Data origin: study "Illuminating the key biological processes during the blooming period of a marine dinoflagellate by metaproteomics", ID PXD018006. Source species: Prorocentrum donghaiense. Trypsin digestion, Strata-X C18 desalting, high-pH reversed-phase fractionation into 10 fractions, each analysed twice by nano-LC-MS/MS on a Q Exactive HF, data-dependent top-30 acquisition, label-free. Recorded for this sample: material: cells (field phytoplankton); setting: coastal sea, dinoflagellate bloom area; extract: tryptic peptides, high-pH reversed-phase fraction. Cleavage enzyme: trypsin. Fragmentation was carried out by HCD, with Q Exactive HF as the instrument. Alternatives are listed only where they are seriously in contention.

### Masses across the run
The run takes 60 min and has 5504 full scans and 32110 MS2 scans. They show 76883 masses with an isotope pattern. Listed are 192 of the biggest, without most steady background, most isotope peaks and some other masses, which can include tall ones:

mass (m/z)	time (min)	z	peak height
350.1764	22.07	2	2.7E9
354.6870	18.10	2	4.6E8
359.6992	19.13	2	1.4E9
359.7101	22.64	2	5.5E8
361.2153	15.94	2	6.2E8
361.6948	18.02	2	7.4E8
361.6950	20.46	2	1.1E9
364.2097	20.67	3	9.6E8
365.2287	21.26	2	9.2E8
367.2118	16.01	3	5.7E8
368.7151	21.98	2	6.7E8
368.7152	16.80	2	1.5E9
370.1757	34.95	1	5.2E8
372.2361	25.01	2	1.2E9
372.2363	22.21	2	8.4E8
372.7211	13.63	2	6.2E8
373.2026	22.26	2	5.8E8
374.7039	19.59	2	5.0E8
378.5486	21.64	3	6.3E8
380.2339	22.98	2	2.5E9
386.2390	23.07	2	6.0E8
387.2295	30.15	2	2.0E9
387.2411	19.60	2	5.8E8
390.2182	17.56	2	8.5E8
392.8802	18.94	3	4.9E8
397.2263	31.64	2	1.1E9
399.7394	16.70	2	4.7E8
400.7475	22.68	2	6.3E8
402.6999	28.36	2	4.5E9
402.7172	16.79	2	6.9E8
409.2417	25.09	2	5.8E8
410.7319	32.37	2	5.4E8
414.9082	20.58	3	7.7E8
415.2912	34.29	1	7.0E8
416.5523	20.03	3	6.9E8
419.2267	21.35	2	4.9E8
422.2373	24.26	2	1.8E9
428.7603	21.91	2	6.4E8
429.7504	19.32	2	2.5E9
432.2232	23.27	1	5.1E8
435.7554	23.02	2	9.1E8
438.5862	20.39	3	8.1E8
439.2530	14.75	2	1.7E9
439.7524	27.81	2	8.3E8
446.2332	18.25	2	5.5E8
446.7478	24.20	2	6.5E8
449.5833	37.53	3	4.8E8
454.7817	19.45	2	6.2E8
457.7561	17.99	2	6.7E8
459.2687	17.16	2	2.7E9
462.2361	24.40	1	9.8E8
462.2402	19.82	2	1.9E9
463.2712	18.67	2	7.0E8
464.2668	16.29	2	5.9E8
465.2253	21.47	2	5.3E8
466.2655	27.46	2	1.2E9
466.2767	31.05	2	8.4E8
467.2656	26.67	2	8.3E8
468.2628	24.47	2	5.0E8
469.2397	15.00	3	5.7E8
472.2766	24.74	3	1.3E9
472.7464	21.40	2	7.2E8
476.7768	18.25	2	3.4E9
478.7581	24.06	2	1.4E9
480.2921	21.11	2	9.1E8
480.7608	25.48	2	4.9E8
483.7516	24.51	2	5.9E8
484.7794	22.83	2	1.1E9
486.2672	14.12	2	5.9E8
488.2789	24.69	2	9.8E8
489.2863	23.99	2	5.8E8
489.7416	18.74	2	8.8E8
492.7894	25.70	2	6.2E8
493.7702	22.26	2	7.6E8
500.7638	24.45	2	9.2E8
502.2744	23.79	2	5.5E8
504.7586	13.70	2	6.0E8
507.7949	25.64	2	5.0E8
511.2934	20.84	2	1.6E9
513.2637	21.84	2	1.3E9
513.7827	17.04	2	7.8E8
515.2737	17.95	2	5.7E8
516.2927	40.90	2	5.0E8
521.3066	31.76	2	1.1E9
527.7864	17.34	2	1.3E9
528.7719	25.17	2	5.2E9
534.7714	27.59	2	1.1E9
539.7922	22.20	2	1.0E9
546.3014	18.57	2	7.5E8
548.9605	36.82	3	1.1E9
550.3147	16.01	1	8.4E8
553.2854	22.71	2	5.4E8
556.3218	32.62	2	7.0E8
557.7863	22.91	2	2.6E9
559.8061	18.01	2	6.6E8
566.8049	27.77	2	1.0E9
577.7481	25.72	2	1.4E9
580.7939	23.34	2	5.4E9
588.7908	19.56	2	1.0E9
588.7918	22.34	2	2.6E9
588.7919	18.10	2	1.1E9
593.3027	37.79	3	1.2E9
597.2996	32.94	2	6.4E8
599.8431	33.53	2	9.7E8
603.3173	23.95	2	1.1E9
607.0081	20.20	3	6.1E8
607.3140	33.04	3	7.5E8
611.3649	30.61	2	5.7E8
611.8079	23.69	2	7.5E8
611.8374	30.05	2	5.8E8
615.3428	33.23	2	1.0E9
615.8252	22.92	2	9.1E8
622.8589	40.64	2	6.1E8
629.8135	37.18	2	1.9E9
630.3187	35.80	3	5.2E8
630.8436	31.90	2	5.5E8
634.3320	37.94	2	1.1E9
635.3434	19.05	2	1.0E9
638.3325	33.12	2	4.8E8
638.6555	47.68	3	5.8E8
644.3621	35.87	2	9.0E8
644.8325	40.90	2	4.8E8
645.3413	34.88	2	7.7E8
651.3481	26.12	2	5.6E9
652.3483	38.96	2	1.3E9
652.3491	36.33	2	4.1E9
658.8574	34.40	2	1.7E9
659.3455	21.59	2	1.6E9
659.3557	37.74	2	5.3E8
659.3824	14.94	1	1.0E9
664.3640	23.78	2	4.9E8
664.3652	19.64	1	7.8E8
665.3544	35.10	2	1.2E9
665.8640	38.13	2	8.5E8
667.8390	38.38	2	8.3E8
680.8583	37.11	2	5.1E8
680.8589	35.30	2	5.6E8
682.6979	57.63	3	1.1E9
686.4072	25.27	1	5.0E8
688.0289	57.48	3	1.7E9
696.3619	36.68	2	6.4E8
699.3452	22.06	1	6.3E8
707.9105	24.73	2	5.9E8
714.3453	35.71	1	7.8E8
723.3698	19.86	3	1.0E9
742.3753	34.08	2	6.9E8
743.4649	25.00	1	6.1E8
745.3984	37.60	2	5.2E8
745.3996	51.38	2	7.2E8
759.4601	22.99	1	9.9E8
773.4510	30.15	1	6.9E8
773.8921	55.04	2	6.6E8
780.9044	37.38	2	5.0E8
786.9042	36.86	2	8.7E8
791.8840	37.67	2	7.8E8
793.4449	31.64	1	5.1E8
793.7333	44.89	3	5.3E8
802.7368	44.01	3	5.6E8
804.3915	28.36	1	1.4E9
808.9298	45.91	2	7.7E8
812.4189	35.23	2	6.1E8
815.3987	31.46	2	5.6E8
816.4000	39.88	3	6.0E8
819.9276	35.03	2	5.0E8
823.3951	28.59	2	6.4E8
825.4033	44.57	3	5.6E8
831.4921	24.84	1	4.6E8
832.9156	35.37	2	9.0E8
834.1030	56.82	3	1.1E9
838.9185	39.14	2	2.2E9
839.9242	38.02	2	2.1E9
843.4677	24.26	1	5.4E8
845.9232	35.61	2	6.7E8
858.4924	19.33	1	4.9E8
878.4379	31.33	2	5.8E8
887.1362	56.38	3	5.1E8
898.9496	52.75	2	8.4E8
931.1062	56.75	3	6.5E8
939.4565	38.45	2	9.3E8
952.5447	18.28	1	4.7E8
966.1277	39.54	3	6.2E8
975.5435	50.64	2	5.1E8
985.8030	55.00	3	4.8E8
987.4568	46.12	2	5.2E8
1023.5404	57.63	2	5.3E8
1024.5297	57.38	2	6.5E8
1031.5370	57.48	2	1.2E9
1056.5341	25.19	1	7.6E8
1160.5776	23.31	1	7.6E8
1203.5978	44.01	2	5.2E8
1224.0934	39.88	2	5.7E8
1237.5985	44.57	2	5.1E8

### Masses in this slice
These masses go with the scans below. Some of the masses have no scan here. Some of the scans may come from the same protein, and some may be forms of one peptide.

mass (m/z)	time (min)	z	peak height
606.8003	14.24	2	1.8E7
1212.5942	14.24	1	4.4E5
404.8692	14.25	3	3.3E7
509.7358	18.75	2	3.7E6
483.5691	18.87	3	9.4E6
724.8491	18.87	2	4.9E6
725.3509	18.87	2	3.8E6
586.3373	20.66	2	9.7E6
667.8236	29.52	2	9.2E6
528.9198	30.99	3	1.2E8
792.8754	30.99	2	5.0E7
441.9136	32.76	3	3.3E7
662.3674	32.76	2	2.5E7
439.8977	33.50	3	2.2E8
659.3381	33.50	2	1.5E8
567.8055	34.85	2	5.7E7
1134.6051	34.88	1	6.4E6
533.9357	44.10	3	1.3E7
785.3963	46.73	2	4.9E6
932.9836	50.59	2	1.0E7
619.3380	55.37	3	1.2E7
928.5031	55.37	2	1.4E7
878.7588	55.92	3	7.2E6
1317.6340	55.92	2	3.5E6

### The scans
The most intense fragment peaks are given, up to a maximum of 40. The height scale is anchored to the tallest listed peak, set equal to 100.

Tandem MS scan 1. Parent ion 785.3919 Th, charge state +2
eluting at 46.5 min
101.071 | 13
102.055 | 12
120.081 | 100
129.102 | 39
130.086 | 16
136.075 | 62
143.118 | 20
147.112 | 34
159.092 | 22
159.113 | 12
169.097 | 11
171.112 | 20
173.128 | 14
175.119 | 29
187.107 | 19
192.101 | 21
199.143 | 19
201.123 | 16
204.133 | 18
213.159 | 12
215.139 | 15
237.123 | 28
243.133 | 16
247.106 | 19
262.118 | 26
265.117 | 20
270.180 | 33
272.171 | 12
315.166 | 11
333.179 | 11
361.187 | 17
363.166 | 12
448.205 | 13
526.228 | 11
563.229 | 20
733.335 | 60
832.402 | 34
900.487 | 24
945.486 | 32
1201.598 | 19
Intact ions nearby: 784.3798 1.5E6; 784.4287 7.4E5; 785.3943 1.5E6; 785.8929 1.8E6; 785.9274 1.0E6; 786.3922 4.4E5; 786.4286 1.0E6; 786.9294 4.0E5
Match: YTFNVLVGIDDEGK
Match confidence: confident, 99%
Protein: Proteasome subunit beta (PCOR1329_LOCUS60874, A0ABN9VSU4, Prorocentrum cordatum)
Assignments:
147.112 → y1 +K
204.133 → y2 +G
333.179 → y3 +E
448.205 → y4 +D
563.229 → y5 +D
733.335 → y7 +GI
832.402 → y8 +V
945.486 → y9 +L
265.117 → b2 +YT
526.228 → b4 +FN
129.102 → y1-H2O
130.086 → y1-NH3
187.107 → y2-NH3
315.166 → y3-H2O
247.106 → b2-H2O
237.123 → a2
143.118 → int GI-CO
171.112 → int GI
213.159 → int VL
262.118 → int FN
270.180 → int LVG
361.187 → int FNV
363.166 → int TFN
102.055 → immonium E
120.081 → immonium F
136.075 → immonium Y

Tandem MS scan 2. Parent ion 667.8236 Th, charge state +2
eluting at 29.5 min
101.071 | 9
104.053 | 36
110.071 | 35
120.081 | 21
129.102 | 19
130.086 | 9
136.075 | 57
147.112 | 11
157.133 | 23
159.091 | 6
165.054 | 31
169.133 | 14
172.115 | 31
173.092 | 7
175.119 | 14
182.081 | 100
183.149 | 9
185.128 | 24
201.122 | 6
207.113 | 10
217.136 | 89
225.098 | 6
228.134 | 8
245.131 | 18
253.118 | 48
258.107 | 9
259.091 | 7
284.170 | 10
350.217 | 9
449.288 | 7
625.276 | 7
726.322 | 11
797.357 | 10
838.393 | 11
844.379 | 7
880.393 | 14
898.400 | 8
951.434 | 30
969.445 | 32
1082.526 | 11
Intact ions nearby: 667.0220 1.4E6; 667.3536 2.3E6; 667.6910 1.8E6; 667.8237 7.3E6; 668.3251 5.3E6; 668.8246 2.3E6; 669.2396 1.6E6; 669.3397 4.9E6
Match: IMNEHTATALAY
Match confidence: confident, 99%
Protein: Heat shock protein 70 (PCOR1329_LOCUS77662, A0ABN9XKM0, Prorocentrum cordatum)
Assignments:
182.081 → y1 +Y
253.118 → y2 +A
245.131 → b2 +IM
625.276 → b5 +NEH
726.322 → b6 +T
797.357 → b7 +A
898.400 → b8 +T
969.445 → b9 +A
1082.526 → b10 +L
880.393 → b8-H2O
951.434 → b9-H2O
217.136 → a2
157.133 → int AL-CO
173.092 → int TA
185.128 → int AL
104.053 → immonium M
110.071 → immonium H
136.075 → immonium Y

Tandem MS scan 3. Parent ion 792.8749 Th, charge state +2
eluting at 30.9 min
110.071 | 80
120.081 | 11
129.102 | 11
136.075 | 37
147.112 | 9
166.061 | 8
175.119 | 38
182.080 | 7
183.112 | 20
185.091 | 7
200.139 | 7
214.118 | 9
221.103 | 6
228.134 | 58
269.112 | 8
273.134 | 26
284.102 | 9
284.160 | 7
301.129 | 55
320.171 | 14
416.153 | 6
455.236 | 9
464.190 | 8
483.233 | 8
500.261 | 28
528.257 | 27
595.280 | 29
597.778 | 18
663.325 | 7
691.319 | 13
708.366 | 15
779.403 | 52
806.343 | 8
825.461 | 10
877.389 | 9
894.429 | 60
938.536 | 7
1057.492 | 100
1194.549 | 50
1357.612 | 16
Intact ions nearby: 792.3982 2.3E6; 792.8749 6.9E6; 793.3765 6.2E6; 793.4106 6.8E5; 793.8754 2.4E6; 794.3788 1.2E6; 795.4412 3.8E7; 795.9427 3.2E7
Match: GAVYHYDAIGSFER
Match confidence: confident, 99%
Protein: Proteasome subunit beta (PCOR1329_LOCUS60874, A0ABN9VSU4, Prorocentrum cordatum)
Assignments:
175.119 → y1 +R
595.280 → y5
708.366 → y6 +I
779.403 → y7 +A
894.429 → y8 +D
1057.492 → y9 +Y
1194.549 → y10 +H
597.778 → y10^2
1357.612 → y11 +Y
228.134 → b3 +GAV
528.257 → b5 +YH
691.319 → b6 +Y
806.343 → b7 +D
877.389 → b8 +A
200.139 → a3
500.261 → a5
663.325 → a6
273.134 → int YH-CO
301.129 → int YH
416.153 → int HYD
464.190 → int YHY
110.071 → immonium H
120.081 → immonium F
136.075 → immonium Y

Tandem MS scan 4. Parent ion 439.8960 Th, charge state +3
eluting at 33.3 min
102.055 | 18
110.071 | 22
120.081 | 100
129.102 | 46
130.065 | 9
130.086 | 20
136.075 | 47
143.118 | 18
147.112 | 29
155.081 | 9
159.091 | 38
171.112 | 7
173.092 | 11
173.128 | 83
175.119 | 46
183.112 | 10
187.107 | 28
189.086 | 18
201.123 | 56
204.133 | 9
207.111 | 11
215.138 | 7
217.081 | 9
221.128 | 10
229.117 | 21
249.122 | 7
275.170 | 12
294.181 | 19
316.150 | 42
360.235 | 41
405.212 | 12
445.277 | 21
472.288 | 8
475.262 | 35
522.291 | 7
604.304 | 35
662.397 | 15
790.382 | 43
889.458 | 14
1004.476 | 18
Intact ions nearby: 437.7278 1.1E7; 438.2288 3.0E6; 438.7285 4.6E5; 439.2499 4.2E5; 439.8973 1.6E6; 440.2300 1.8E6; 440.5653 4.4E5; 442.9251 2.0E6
Match: ISLDVWEDGKR
Match confidence: confident, 99%
Protein: a variant or close relative of sulfate adenylyltransferase (PCOR1329_LOCUS52058, A0ABN9UVL7, Prorocentrum cordatum)
Assignments:
175.119 → y1 +R
360.235 → y3 +GK
475.262 → y4 +D
604.304 → y5 +E
790.382 → y6 +W
889.458 → y7 +V
1004.476 → y8 +D
201.123 → b2 +IS
183.112 → b2-H2O
173.128 → a2
229.117 → int LD
316.150 → int SLD
102.055 → immonium E
159.091 → immonium W

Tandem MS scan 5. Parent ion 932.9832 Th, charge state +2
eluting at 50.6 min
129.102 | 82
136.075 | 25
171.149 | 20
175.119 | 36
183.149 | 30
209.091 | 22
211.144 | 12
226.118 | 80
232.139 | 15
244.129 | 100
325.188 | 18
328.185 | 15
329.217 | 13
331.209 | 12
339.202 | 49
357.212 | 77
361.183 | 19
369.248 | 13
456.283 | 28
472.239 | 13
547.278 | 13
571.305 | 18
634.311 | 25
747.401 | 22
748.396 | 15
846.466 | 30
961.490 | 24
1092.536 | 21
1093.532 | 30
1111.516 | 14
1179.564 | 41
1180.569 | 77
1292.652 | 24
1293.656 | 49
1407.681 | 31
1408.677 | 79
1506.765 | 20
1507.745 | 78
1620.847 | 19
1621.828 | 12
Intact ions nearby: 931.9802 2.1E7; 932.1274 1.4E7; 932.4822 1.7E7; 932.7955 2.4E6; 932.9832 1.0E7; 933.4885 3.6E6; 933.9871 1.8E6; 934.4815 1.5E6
Match: DKIVDLSMDVLSSVGER isolated at M+2
Match confidence: confident, 99%
Protein: Proteasome subunit beta (PCOR1329_LOCUS60874, A0ABN9VSU4, Prorocentrum cordatum)
Assignments:
175.119 → y1 +R
361.183 → y3 +GE
547.278 → y5 +SV
634.311 → y6 +S
747.401 → y7 +L
846.466 → y8 +V
961.490 → y9 +D
1092.536 → y10 +M
1179.564 → y11 +S
1292.652 → y12 +L
1407.681 → y13 +D
1506.765 → y14 +V
244.129 → b2 +DK
357.212 → b3 +I
456.283 → b4 +V
571.305 → b5 +D
472.239 → y9-H2O^2
226.118 → b2-H2O
339.202 → b3-H2O
329.217 → a3
328.185 → int IVD
1093.532 → y10 isotope
1180.569 → y11 isotope
1293.656 → y12 isotope
1408.677 → y13 isotope

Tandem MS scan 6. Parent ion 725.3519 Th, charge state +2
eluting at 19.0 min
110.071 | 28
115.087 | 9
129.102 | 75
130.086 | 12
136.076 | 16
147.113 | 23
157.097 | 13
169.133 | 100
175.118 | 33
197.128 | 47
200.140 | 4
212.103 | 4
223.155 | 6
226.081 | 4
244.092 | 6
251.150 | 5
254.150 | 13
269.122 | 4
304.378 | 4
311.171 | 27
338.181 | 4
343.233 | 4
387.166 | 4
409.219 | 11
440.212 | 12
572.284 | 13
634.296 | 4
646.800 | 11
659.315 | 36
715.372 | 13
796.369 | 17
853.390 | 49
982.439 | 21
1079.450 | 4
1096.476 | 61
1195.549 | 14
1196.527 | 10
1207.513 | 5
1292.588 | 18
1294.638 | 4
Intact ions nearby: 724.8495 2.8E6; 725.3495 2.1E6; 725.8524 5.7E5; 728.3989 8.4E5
Match: GVPVNEGHSYAYR isolated at M+1
Match confidence: confident, 99%
Protein: sulfate adenylyltransferase (PCOR1329_LOCUS52058, A0ABN9UVL7, Prorocentrum cordatum)
Assignments:
175.118 → y1 +R
338.181 → y2 +Y
409.219 → y3 +A
572.284 → y4 +Y
659.315 → y5 +S
796.369 → y6 +H
853.390 → y7 +G
982.439 → y8 +E
1096.476 → y9 +N
1195.549 → y10 +V
1292.588 → y11 +P
646.800 → y11^2
157.097 → b2 +GV
254.150 → b3 +P
1079.450 → y9-NH3
129.102 → a2
169.133 → int VP-CO
197.128 → int VP
226.081 → int NE-H2O
244.092 → int NE
311.171 → int PVN
440.212 → int PVNE
634.296 → int PVNEGH
110.071 → immonium H
136.076 → immonium Y

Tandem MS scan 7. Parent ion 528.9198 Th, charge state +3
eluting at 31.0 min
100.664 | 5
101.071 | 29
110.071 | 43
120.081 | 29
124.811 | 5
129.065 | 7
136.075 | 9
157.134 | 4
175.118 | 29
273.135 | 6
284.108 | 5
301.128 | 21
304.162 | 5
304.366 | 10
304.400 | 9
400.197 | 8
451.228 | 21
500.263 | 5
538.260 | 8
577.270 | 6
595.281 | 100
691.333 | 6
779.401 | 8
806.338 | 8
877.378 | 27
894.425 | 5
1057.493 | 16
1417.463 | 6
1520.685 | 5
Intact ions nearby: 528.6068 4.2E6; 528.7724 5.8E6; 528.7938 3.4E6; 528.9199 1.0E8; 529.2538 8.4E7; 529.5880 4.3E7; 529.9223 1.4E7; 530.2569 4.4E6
The same neutral mass as scan 3, at another charge and at about the same time. The peaks in common include scan 3's b7, b8, y1, y5, y7, y8 and y9.
Match: GAVYHYDAIGSFER
Match confidence: confident, 99%
Protein: Proteasome subunit beta (PCOR1329_LOCUS60874, A0ABN9VSU4, Prorocentrum cordatum)
Assignments:
175.118 → y1 +R
304.162 → y2 +E
451.228 → y3 +F
538.260 → y4 +S
595.281 → y5 +G
779.401 → y7 +AI
894.425 → y8 +D
1057.493 → y9 +Y
129.065 → b2 +GA
806.338 → b7
877.378 → b8 +A
577.270 → y5-H2O
101.071 → a2
273.135 → int YH-CO
301.128 → int YH
400.197 → int VYH
110.071 → immonium H
120.081 → immonium F
136.075 → immonium Y

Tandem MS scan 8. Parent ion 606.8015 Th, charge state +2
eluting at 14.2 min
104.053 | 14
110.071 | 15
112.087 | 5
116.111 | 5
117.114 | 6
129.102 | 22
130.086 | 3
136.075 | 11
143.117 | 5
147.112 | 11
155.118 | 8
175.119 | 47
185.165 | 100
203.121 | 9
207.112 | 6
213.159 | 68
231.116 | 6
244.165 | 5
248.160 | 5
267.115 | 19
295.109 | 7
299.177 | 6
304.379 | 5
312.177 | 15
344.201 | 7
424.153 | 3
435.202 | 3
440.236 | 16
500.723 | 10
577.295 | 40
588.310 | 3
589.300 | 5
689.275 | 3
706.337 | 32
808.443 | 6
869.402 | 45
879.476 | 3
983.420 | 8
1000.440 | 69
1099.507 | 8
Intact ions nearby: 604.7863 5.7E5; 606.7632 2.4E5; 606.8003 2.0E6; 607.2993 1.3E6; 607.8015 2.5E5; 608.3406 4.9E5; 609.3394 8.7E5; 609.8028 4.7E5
Match: IVMYEHQHR
Match confidence: confident, 99%
Protein: Proteasome subunit beta (PCOR1329_LOCUS60874, A0ABN9VSU4, Prorocentrum cordatum)
Assignments:
175.119 → y1 +R
312.177 → y2 +H
440.236 → y3 +Q
577.295 → y4 +H
706.337 → y5 +E
869.402 → y6 +Y
435.202 → y6^2
1000.440 → y7 +M
500.723 → y7^2
1099.507 → y8 +V
213.159 → b2 +IV
344.201 → b3 +M
983.420 → y7-NH3
185.165 → a2
203.121 → int VM-CO
231.116 → int VM
267.115 → int MY-CO
295.109 → int MY
424.153 → int MYE
104.053 → immonium M
110.071 → immonium H
112.087 → immonium R-NH3
136.075 → immonium Y

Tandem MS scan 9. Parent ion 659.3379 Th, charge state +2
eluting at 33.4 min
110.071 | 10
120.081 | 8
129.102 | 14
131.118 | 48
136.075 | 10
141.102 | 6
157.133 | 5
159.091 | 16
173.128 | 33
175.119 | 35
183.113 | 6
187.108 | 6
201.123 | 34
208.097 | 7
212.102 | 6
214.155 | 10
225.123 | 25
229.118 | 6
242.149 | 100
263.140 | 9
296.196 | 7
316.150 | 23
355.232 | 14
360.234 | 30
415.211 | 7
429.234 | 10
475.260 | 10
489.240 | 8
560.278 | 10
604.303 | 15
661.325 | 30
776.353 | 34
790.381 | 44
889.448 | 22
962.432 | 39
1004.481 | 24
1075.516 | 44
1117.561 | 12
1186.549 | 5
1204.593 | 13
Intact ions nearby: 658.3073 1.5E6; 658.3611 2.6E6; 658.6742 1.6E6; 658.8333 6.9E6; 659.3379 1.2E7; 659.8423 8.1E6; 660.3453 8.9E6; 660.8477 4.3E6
The same neutral mass as scan 4, in a different charge state and at about the same time. Recurring here: that scan's b2, y1, y3, y4, y5, y6, y7 and y8.
Match: ISLDVWEDGKR
Match confidence: probable, 90%
Protein: a variant or close relative of sulfate adenylyltransferase (PCOR1329_LOCUS52058, A0ABN9UVL7, Prorocentrum cordatum)
Assignments:
175.119 → y1 +R
360.234 → y3 +GK
475.260 → y4 +D
604.303 → y5 +E
790.381 → y6 +W
889.448 → y7 +V
1004.481 → y8 +D
1117.561 → y9 +L
1204.593 → y10 +S
201.123 → b2 +IS
429.234 → b4 +LD
183.113 → b2-H2O
296.196 → b3-H2O
173.128 → a2
316.150 → int SLD
159.091 → immonium W

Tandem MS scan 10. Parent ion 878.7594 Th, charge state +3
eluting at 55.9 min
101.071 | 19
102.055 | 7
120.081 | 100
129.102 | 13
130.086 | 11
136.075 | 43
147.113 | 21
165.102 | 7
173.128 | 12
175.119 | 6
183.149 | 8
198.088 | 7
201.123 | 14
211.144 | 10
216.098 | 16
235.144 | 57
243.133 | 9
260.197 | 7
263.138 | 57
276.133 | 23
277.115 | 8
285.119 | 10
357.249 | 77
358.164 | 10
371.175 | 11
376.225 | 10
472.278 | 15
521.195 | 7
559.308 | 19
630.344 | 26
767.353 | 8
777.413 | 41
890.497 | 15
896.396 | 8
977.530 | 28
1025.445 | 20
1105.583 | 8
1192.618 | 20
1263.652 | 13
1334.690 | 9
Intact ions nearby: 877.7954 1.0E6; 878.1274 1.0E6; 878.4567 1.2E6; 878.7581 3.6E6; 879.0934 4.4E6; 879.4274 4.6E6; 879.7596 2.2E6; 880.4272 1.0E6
Match: VYLEDFEEFQAASQSLFASDPLK
Match confidence: confident, 99%
Protein: SRP9 domain-containing protein (PCOR1329_LOCUS84194, A0ABN9YEJ2, Prorocentrum cordatum)
Assignments:
147.113 → y1 +K
260.197 → y2 +L
357.249 → y3 +P
472.278 → y4 +D
559.308 → y5 +S
630.344 → y6 +A
777.413 → y7 +F
890.497 → y8 +L
977.530 → y9 +S
1105.583 → y10 +Q
1192.618 → y11 +S
1263.652 → y12 +A
1334.690 → y13 +A
263.138 → b2 +VY
376.225 → b3 +L
767.353 → b6 +EDF
896.396 → b7 +E
1025.445 → b8 +E
129.102 → y1-H2O
130.086 → y1-NH3
235.144 → a2
173.128 → int SL-CO
183.149 → int PL-CO
198.088 → int SQ-H2O
201.123 → int SL
211.144 → int PL
216.098 → int SQ
243.133 → int LE
276.133 → int FQ
101.071 → immonium Q
102.055 → immonium E
120.081 → immonium F
136.075 → immonium Y

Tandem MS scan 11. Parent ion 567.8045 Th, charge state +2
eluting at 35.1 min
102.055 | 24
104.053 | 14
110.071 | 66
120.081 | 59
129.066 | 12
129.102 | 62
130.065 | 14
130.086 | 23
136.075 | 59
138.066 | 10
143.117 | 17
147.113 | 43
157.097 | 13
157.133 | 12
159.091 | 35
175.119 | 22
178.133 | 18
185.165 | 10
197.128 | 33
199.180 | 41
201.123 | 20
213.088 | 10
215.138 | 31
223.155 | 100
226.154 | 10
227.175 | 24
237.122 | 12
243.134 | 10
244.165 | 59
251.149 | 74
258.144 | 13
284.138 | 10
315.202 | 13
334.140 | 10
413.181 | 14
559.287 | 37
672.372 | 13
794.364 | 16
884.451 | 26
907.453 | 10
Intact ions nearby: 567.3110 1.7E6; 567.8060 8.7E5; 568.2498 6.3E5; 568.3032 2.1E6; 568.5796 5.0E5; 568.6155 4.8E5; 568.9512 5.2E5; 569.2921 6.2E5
Match: HLPDLPWEK
Match confidence: probable, 90%
Protein: sulfate adenylyltransferase (PCOR1329_LOCUS52058, A0ABN9UVL7, Prorocentrum cordatum)
Assignments:
147.113 → y1 +K
559.287 → y4 +PWE
672.372 → y5 +L
884.451 → y7 +PD
251.149 → b2 +HL
129.102 → y1-H2O
130.086 → y1-NH3
258.144 → y2-H2O
223.155 → a2
413.181 → int PWE
102.055 → immonium E
110.071 → immonium H
159.091 → immonium W

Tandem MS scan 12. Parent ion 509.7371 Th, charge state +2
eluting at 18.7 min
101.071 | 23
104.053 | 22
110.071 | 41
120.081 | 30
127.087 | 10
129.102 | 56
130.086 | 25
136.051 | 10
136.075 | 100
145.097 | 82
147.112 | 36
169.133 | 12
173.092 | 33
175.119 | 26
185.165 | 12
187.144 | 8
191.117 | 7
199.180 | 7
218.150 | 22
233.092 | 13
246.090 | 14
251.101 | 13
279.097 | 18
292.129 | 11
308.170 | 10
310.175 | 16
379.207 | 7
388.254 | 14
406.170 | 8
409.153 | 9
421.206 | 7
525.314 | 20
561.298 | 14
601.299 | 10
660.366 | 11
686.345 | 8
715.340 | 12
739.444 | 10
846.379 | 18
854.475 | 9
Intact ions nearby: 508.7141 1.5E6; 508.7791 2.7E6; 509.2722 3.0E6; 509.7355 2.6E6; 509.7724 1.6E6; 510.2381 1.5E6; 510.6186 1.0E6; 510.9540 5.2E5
Match: TAMNYQYK
Match confidence: confident, 99%
Protein: Uncharacterized protein (PCOR1329_LOCUS66095, A0ABN9WFP2, Prorocentrum cordatum)
Assignments:
147.112 → y1 +K
310.175 → y2 +Y
601.299 → y4 +YQ
715.340 → y5 +N
846.379 → y6 +M
173.092 → b2 +TA
129.102 → y1-H2O
130.086 → y1-NH3
421.206 → y3-NH3
145.097 → a2
246.090 → int MN
292.129 → int YQ
406.170 → int NYQ
409.153 → int MNY
101.071 → immonium Q
104.053 → immonium M
136.075 → immonium Y

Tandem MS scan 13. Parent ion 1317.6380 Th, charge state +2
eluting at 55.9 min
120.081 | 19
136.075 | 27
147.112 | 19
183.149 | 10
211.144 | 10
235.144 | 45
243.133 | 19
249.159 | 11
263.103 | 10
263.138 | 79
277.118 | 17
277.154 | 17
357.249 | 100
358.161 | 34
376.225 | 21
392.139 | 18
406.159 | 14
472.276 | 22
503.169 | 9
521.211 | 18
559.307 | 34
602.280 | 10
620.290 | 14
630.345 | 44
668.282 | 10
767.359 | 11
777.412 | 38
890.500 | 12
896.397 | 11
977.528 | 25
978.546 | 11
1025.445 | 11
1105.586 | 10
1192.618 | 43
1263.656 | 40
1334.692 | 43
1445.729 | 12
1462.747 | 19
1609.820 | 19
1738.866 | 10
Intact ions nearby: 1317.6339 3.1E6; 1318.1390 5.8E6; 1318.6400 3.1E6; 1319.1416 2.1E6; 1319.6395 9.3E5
The same neutral mass as scan 10, at another charge and at about the same time. Recurring here: that scan's y6, y7, y8, y9, y10, y11, y12 and y13.
Match: VYLEDFEEFQAASQSLFASDPLK
Match confidence: confident, 99%
Protein: SRP9 domain-containing protein (PCOR1329_LOCUS84194, A0ABN9YEJ2, Prorocentrum cordatum)
Assignments:
147.112 → y1 +K
357.249 → y3 +PL
472.276 → y4 +D
559.307 → y5 +S
630.345 → y6 +A
777.412 → y7 +F
890.500 → y8 +L
977.528 → y9 +S
1105.586 → y10 +Q
1192.618 → y11 +S
1263.656 → y12 +A
1334.692 → y13 +A
1462.747 → y14 +Q
1609.820 → y15 +F
1738.866 → y16 +E
263.138 → b2 +VY
376.225 → b3 +L
620.290 → b5 +ED
767.359 → b6 +F
896.397 → b7 +E
1025.445 → b8 +E
1445.729 → y14-NH3
602.280 → b5-H2O
235.144 → a2
183.149 → int PL-CO
211.144 → int PL
243.133 → int LE
249.159 → int YL-CO
263.103 → int DF
277.118 → int FE
277.154 → int YL
358.161 → int LED
406.159 → int FEE
120.081 → immonium F
136.075 → immonium Y

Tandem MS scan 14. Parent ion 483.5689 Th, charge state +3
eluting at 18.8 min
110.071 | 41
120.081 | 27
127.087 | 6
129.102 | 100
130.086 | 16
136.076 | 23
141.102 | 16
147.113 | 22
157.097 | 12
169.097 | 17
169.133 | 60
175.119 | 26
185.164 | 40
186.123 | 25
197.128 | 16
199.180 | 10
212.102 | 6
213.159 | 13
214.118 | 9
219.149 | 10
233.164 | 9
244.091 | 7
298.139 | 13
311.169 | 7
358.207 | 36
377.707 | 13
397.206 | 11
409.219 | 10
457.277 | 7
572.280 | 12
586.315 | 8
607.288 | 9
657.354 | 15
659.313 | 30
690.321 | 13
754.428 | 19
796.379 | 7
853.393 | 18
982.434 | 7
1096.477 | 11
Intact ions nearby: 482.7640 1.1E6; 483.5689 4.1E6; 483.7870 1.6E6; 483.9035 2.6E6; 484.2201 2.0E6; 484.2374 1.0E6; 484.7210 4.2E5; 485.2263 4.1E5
Match: GVPVNEGHSYAYR
Match confidence: confident, 99%
Protein: sulfate adenylyltransferase (PCOR1329_LOCUS52058, A0ABN9UVL7, Prorocentrum cordatum)
Assignments:
175.119 → y1 +R
409.219 → y3 +AY
572.280 → y4 +Y
659.313 → y5 +S
796.379 → y6 +H
853.393 → y7 +G
982.434 → y8 +E
1096.477 → y9 +N
157.097 → b2 +GV
129.102 → a2
311.169 → int PVN
110.071 → immonium H
136.076 → immonium Y

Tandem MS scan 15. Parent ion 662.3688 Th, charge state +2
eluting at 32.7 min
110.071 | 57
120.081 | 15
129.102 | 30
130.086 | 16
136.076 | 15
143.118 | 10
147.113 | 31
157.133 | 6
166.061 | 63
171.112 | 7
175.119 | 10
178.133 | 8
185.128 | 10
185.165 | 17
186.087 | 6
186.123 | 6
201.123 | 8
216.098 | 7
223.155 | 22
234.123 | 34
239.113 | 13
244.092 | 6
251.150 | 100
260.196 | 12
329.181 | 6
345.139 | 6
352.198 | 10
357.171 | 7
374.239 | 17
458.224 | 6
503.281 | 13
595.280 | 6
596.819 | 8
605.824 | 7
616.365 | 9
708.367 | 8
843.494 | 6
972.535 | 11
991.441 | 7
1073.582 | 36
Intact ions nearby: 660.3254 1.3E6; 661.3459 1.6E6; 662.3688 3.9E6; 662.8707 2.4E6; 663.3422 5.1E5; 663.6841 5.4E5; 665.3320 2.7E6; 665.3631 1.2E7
Match: LHTENLLENLK
Match confidence: confident, 99%
Protein: Coiled-coil domain-containing protein 153 (PCOR1329_LOCUS8532, A0ABN9Q3R9, Prorocentrum cordatum)
Assignments:
147.113 → y1 +K
260.196 → y2 +L
374.239 → y3 +N
503.281 → y4 +E
616.365 → y5 +L
843.494 → y7 +NL
972.535 → y8 +E
1073.582 → y9 +T
605.824 → y10^2 +H
251.150 → b2 +LH
352.198 → b3 +T
595.280 → b5 +EN
708.367 → b6 +L
129.102 → y1-H2O
130.086 → y1-NH3
596.819 → y10-H2O^2
223.155 → a2
216.098 → int EN-CO
239.113 → int HT
244.092 → int EN
345.139 → int TEN
458.224 → int TENL
110.071 → immonium H

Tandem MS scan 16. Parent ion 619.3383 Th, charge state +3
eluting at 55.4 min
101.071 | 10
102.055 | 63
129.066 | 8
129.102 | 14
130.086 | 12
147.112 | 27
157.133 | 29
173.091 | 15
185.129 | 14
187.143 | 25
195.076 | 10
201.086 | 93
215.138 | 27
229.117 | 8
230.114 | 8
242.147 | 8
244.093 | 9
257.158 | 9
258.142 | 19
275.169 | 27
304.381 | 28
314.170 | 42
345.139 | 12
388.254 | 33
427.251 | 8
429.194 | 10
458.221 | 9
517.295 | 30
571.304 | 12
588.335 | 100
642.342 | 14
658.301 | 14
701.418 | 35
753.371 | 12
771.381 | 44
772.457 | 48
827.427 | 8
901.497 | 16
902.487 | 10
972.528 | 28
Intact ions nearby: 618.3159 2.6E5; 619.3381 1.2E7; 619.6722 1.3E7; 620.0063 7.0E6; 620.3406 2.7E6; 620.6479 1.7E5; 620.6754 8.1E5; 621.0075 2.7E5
Match: ITQDLAELAEAIAELQK
Match confidence: confident, 99%
Protein: Uncharacterized protein (PCOR1329_LOCUS36594, A0ABN9T9V7, Prorocentrum cordatum)
Assignments:
147.112 → y1 +K
275.169 → y2 +Q
388.254 → y3 +L
517.295 → y4 +E
588.335 → y5 +A
701.418 → y6 +I
772.457 → y7 +A
901.497 → y8 +E
972.528 → y9 +A
215.138 → b2 +IT
458.221 → b4 +QD
571.304 → b5 +L
642.342 → b6 +A
771.381 → b7 +E
129.102 → y1-H2O
130.086 → y1-NH3
257.158 → y2-H2O
258.142 → y2-NH3
753.371 → b7-H2O
187.143 → a2
157.133 → int LA-CO
173.091 → int AE-CO
185.129 → int LA
201.086 → int AE
229.117 → int DL
230.114 → int TQ
242.147 → int LQ
244.093 → int QD
314.170 → int LAE
345.139 → int TQD
427.251 → int LAEL
429.194 → int DLAE
101.071 → immonium Q
102.055 → immonium E

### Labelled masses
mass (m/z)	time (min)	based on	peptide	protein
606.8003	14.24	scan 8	IVMYEHQHR	Proteasome subunit beta (A0ABN9VSU4)
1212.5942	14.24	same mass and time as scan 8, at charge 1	IVMYEHQHR	Proteasome subunit beta (A0ABN9VSU4)
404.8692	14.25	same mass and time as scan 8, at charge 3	IVMYEHQHR	Proteasome subunit beta (A0ABN9VSU4)
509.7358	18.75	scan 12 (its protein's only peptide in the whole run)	TAMNYQYK	Uncharacterized protein (A0ABN9WFP2) (rests on one peptide)
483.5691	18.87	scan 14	GVPVNEGHSYAYR	sulfate adenylyltransferase (A0ABN9UVL7)
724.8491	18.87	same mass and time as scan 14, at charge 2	GVPVNEGHSYAYR	sulfate adenylyltransferase (A0ABN9UVL7)
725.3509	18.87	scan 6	GVPVNEGHSYAYR isolated at M+1	sulfate adenylyltransferase (A0ABN9UVL7)
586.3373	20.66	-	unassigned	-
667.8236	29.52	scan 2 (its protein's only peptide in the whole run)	IMNEHTATALAY	Heat shock protein 70 (A0ABN9XKM0) (rests on one peptide)
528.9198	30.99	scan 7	GAVYHYDAIGSFER	Proteasome subunit beta (A0ABN9VSU4)
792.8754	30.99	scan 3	GAVYHYDAIGSFER	Proteasome subunit beta (A0ABN9VSU4)
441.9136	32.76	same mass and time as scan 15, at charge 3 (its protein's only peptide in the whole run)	LHTENLLENLK	Coiled-coil domain-containing protein 153 (A0ABN9Q3R9) (rests on one peptide)
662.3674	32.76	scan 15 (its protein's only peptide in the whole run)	LHTENLLENLK	Coiled-coil domain-containing protein 153 (A0ABN9Q3R9) (rests on one peptide)
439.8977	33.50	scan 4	ISLDVWEDGKR	a variant or close relative of sulfate adenylyltransferase (A0ABN9UVL7)
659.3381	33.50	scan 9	ISLDVWEDGKR	a variant or close relative of sulfate adenylyltransferase (A0ABN9UVL7)
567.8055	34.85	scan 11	HLPDLPWEK	sulfate adenylyltransferase (A0ABN9UVL7)
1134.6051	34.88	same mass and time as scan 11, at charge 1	HLPDLPWEK	sulfate adenylyltransferase (A0ABN9UVL7)
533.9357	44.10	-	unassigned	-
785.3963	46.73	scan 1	YTFNVLVGIDDEGK	Proteasome subunit beta (A0ABN9VSU4)
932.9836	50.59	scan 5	DKIVDLSMDVLSSVGER isolated at M+2	Proteasome subunit beta (A0ABN9VSU4)
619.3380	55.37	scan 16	ITQDLAELAEAIAELQK	Uncharacterized protein (A0ABN9T9V7)
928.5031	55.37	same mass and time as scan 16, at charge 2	ITQDLAELAEAIAELQK	Uncharacterized protein (A0ABN9T9V7)
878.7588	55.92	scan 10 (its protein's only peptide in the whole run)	VYLEDFEEFQAASQSLFASDPLK	SRP9 domain-containing protein (A0ABN9YEJ2) (rests on one peptide)
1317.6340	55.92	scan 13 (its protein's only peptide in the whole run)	VYLEDFEEFQAASQSLFASDPLK	SRP9 domain-containing protein (A0ABN9YEJ2) (rests on one peptide)

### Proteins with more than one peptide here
- Scans 1, 3, 5, 7 and 8: 4 peptides of Proteasome subunit beta (PCOR1329_LOCUS60874, A0ABN9VSU4, Prorocentrum cordatum). These scans cover residues 79-87, 112-139 and 175-191 of its 219 residues.
- Scans 4, 6, 9, 11 and 14: 3 peptides of sulfate adenylyltransferase (PCOR1329_LOCUS52058, A0ABN9UVL7, Prorocentrum cordatum) or of its close relatives.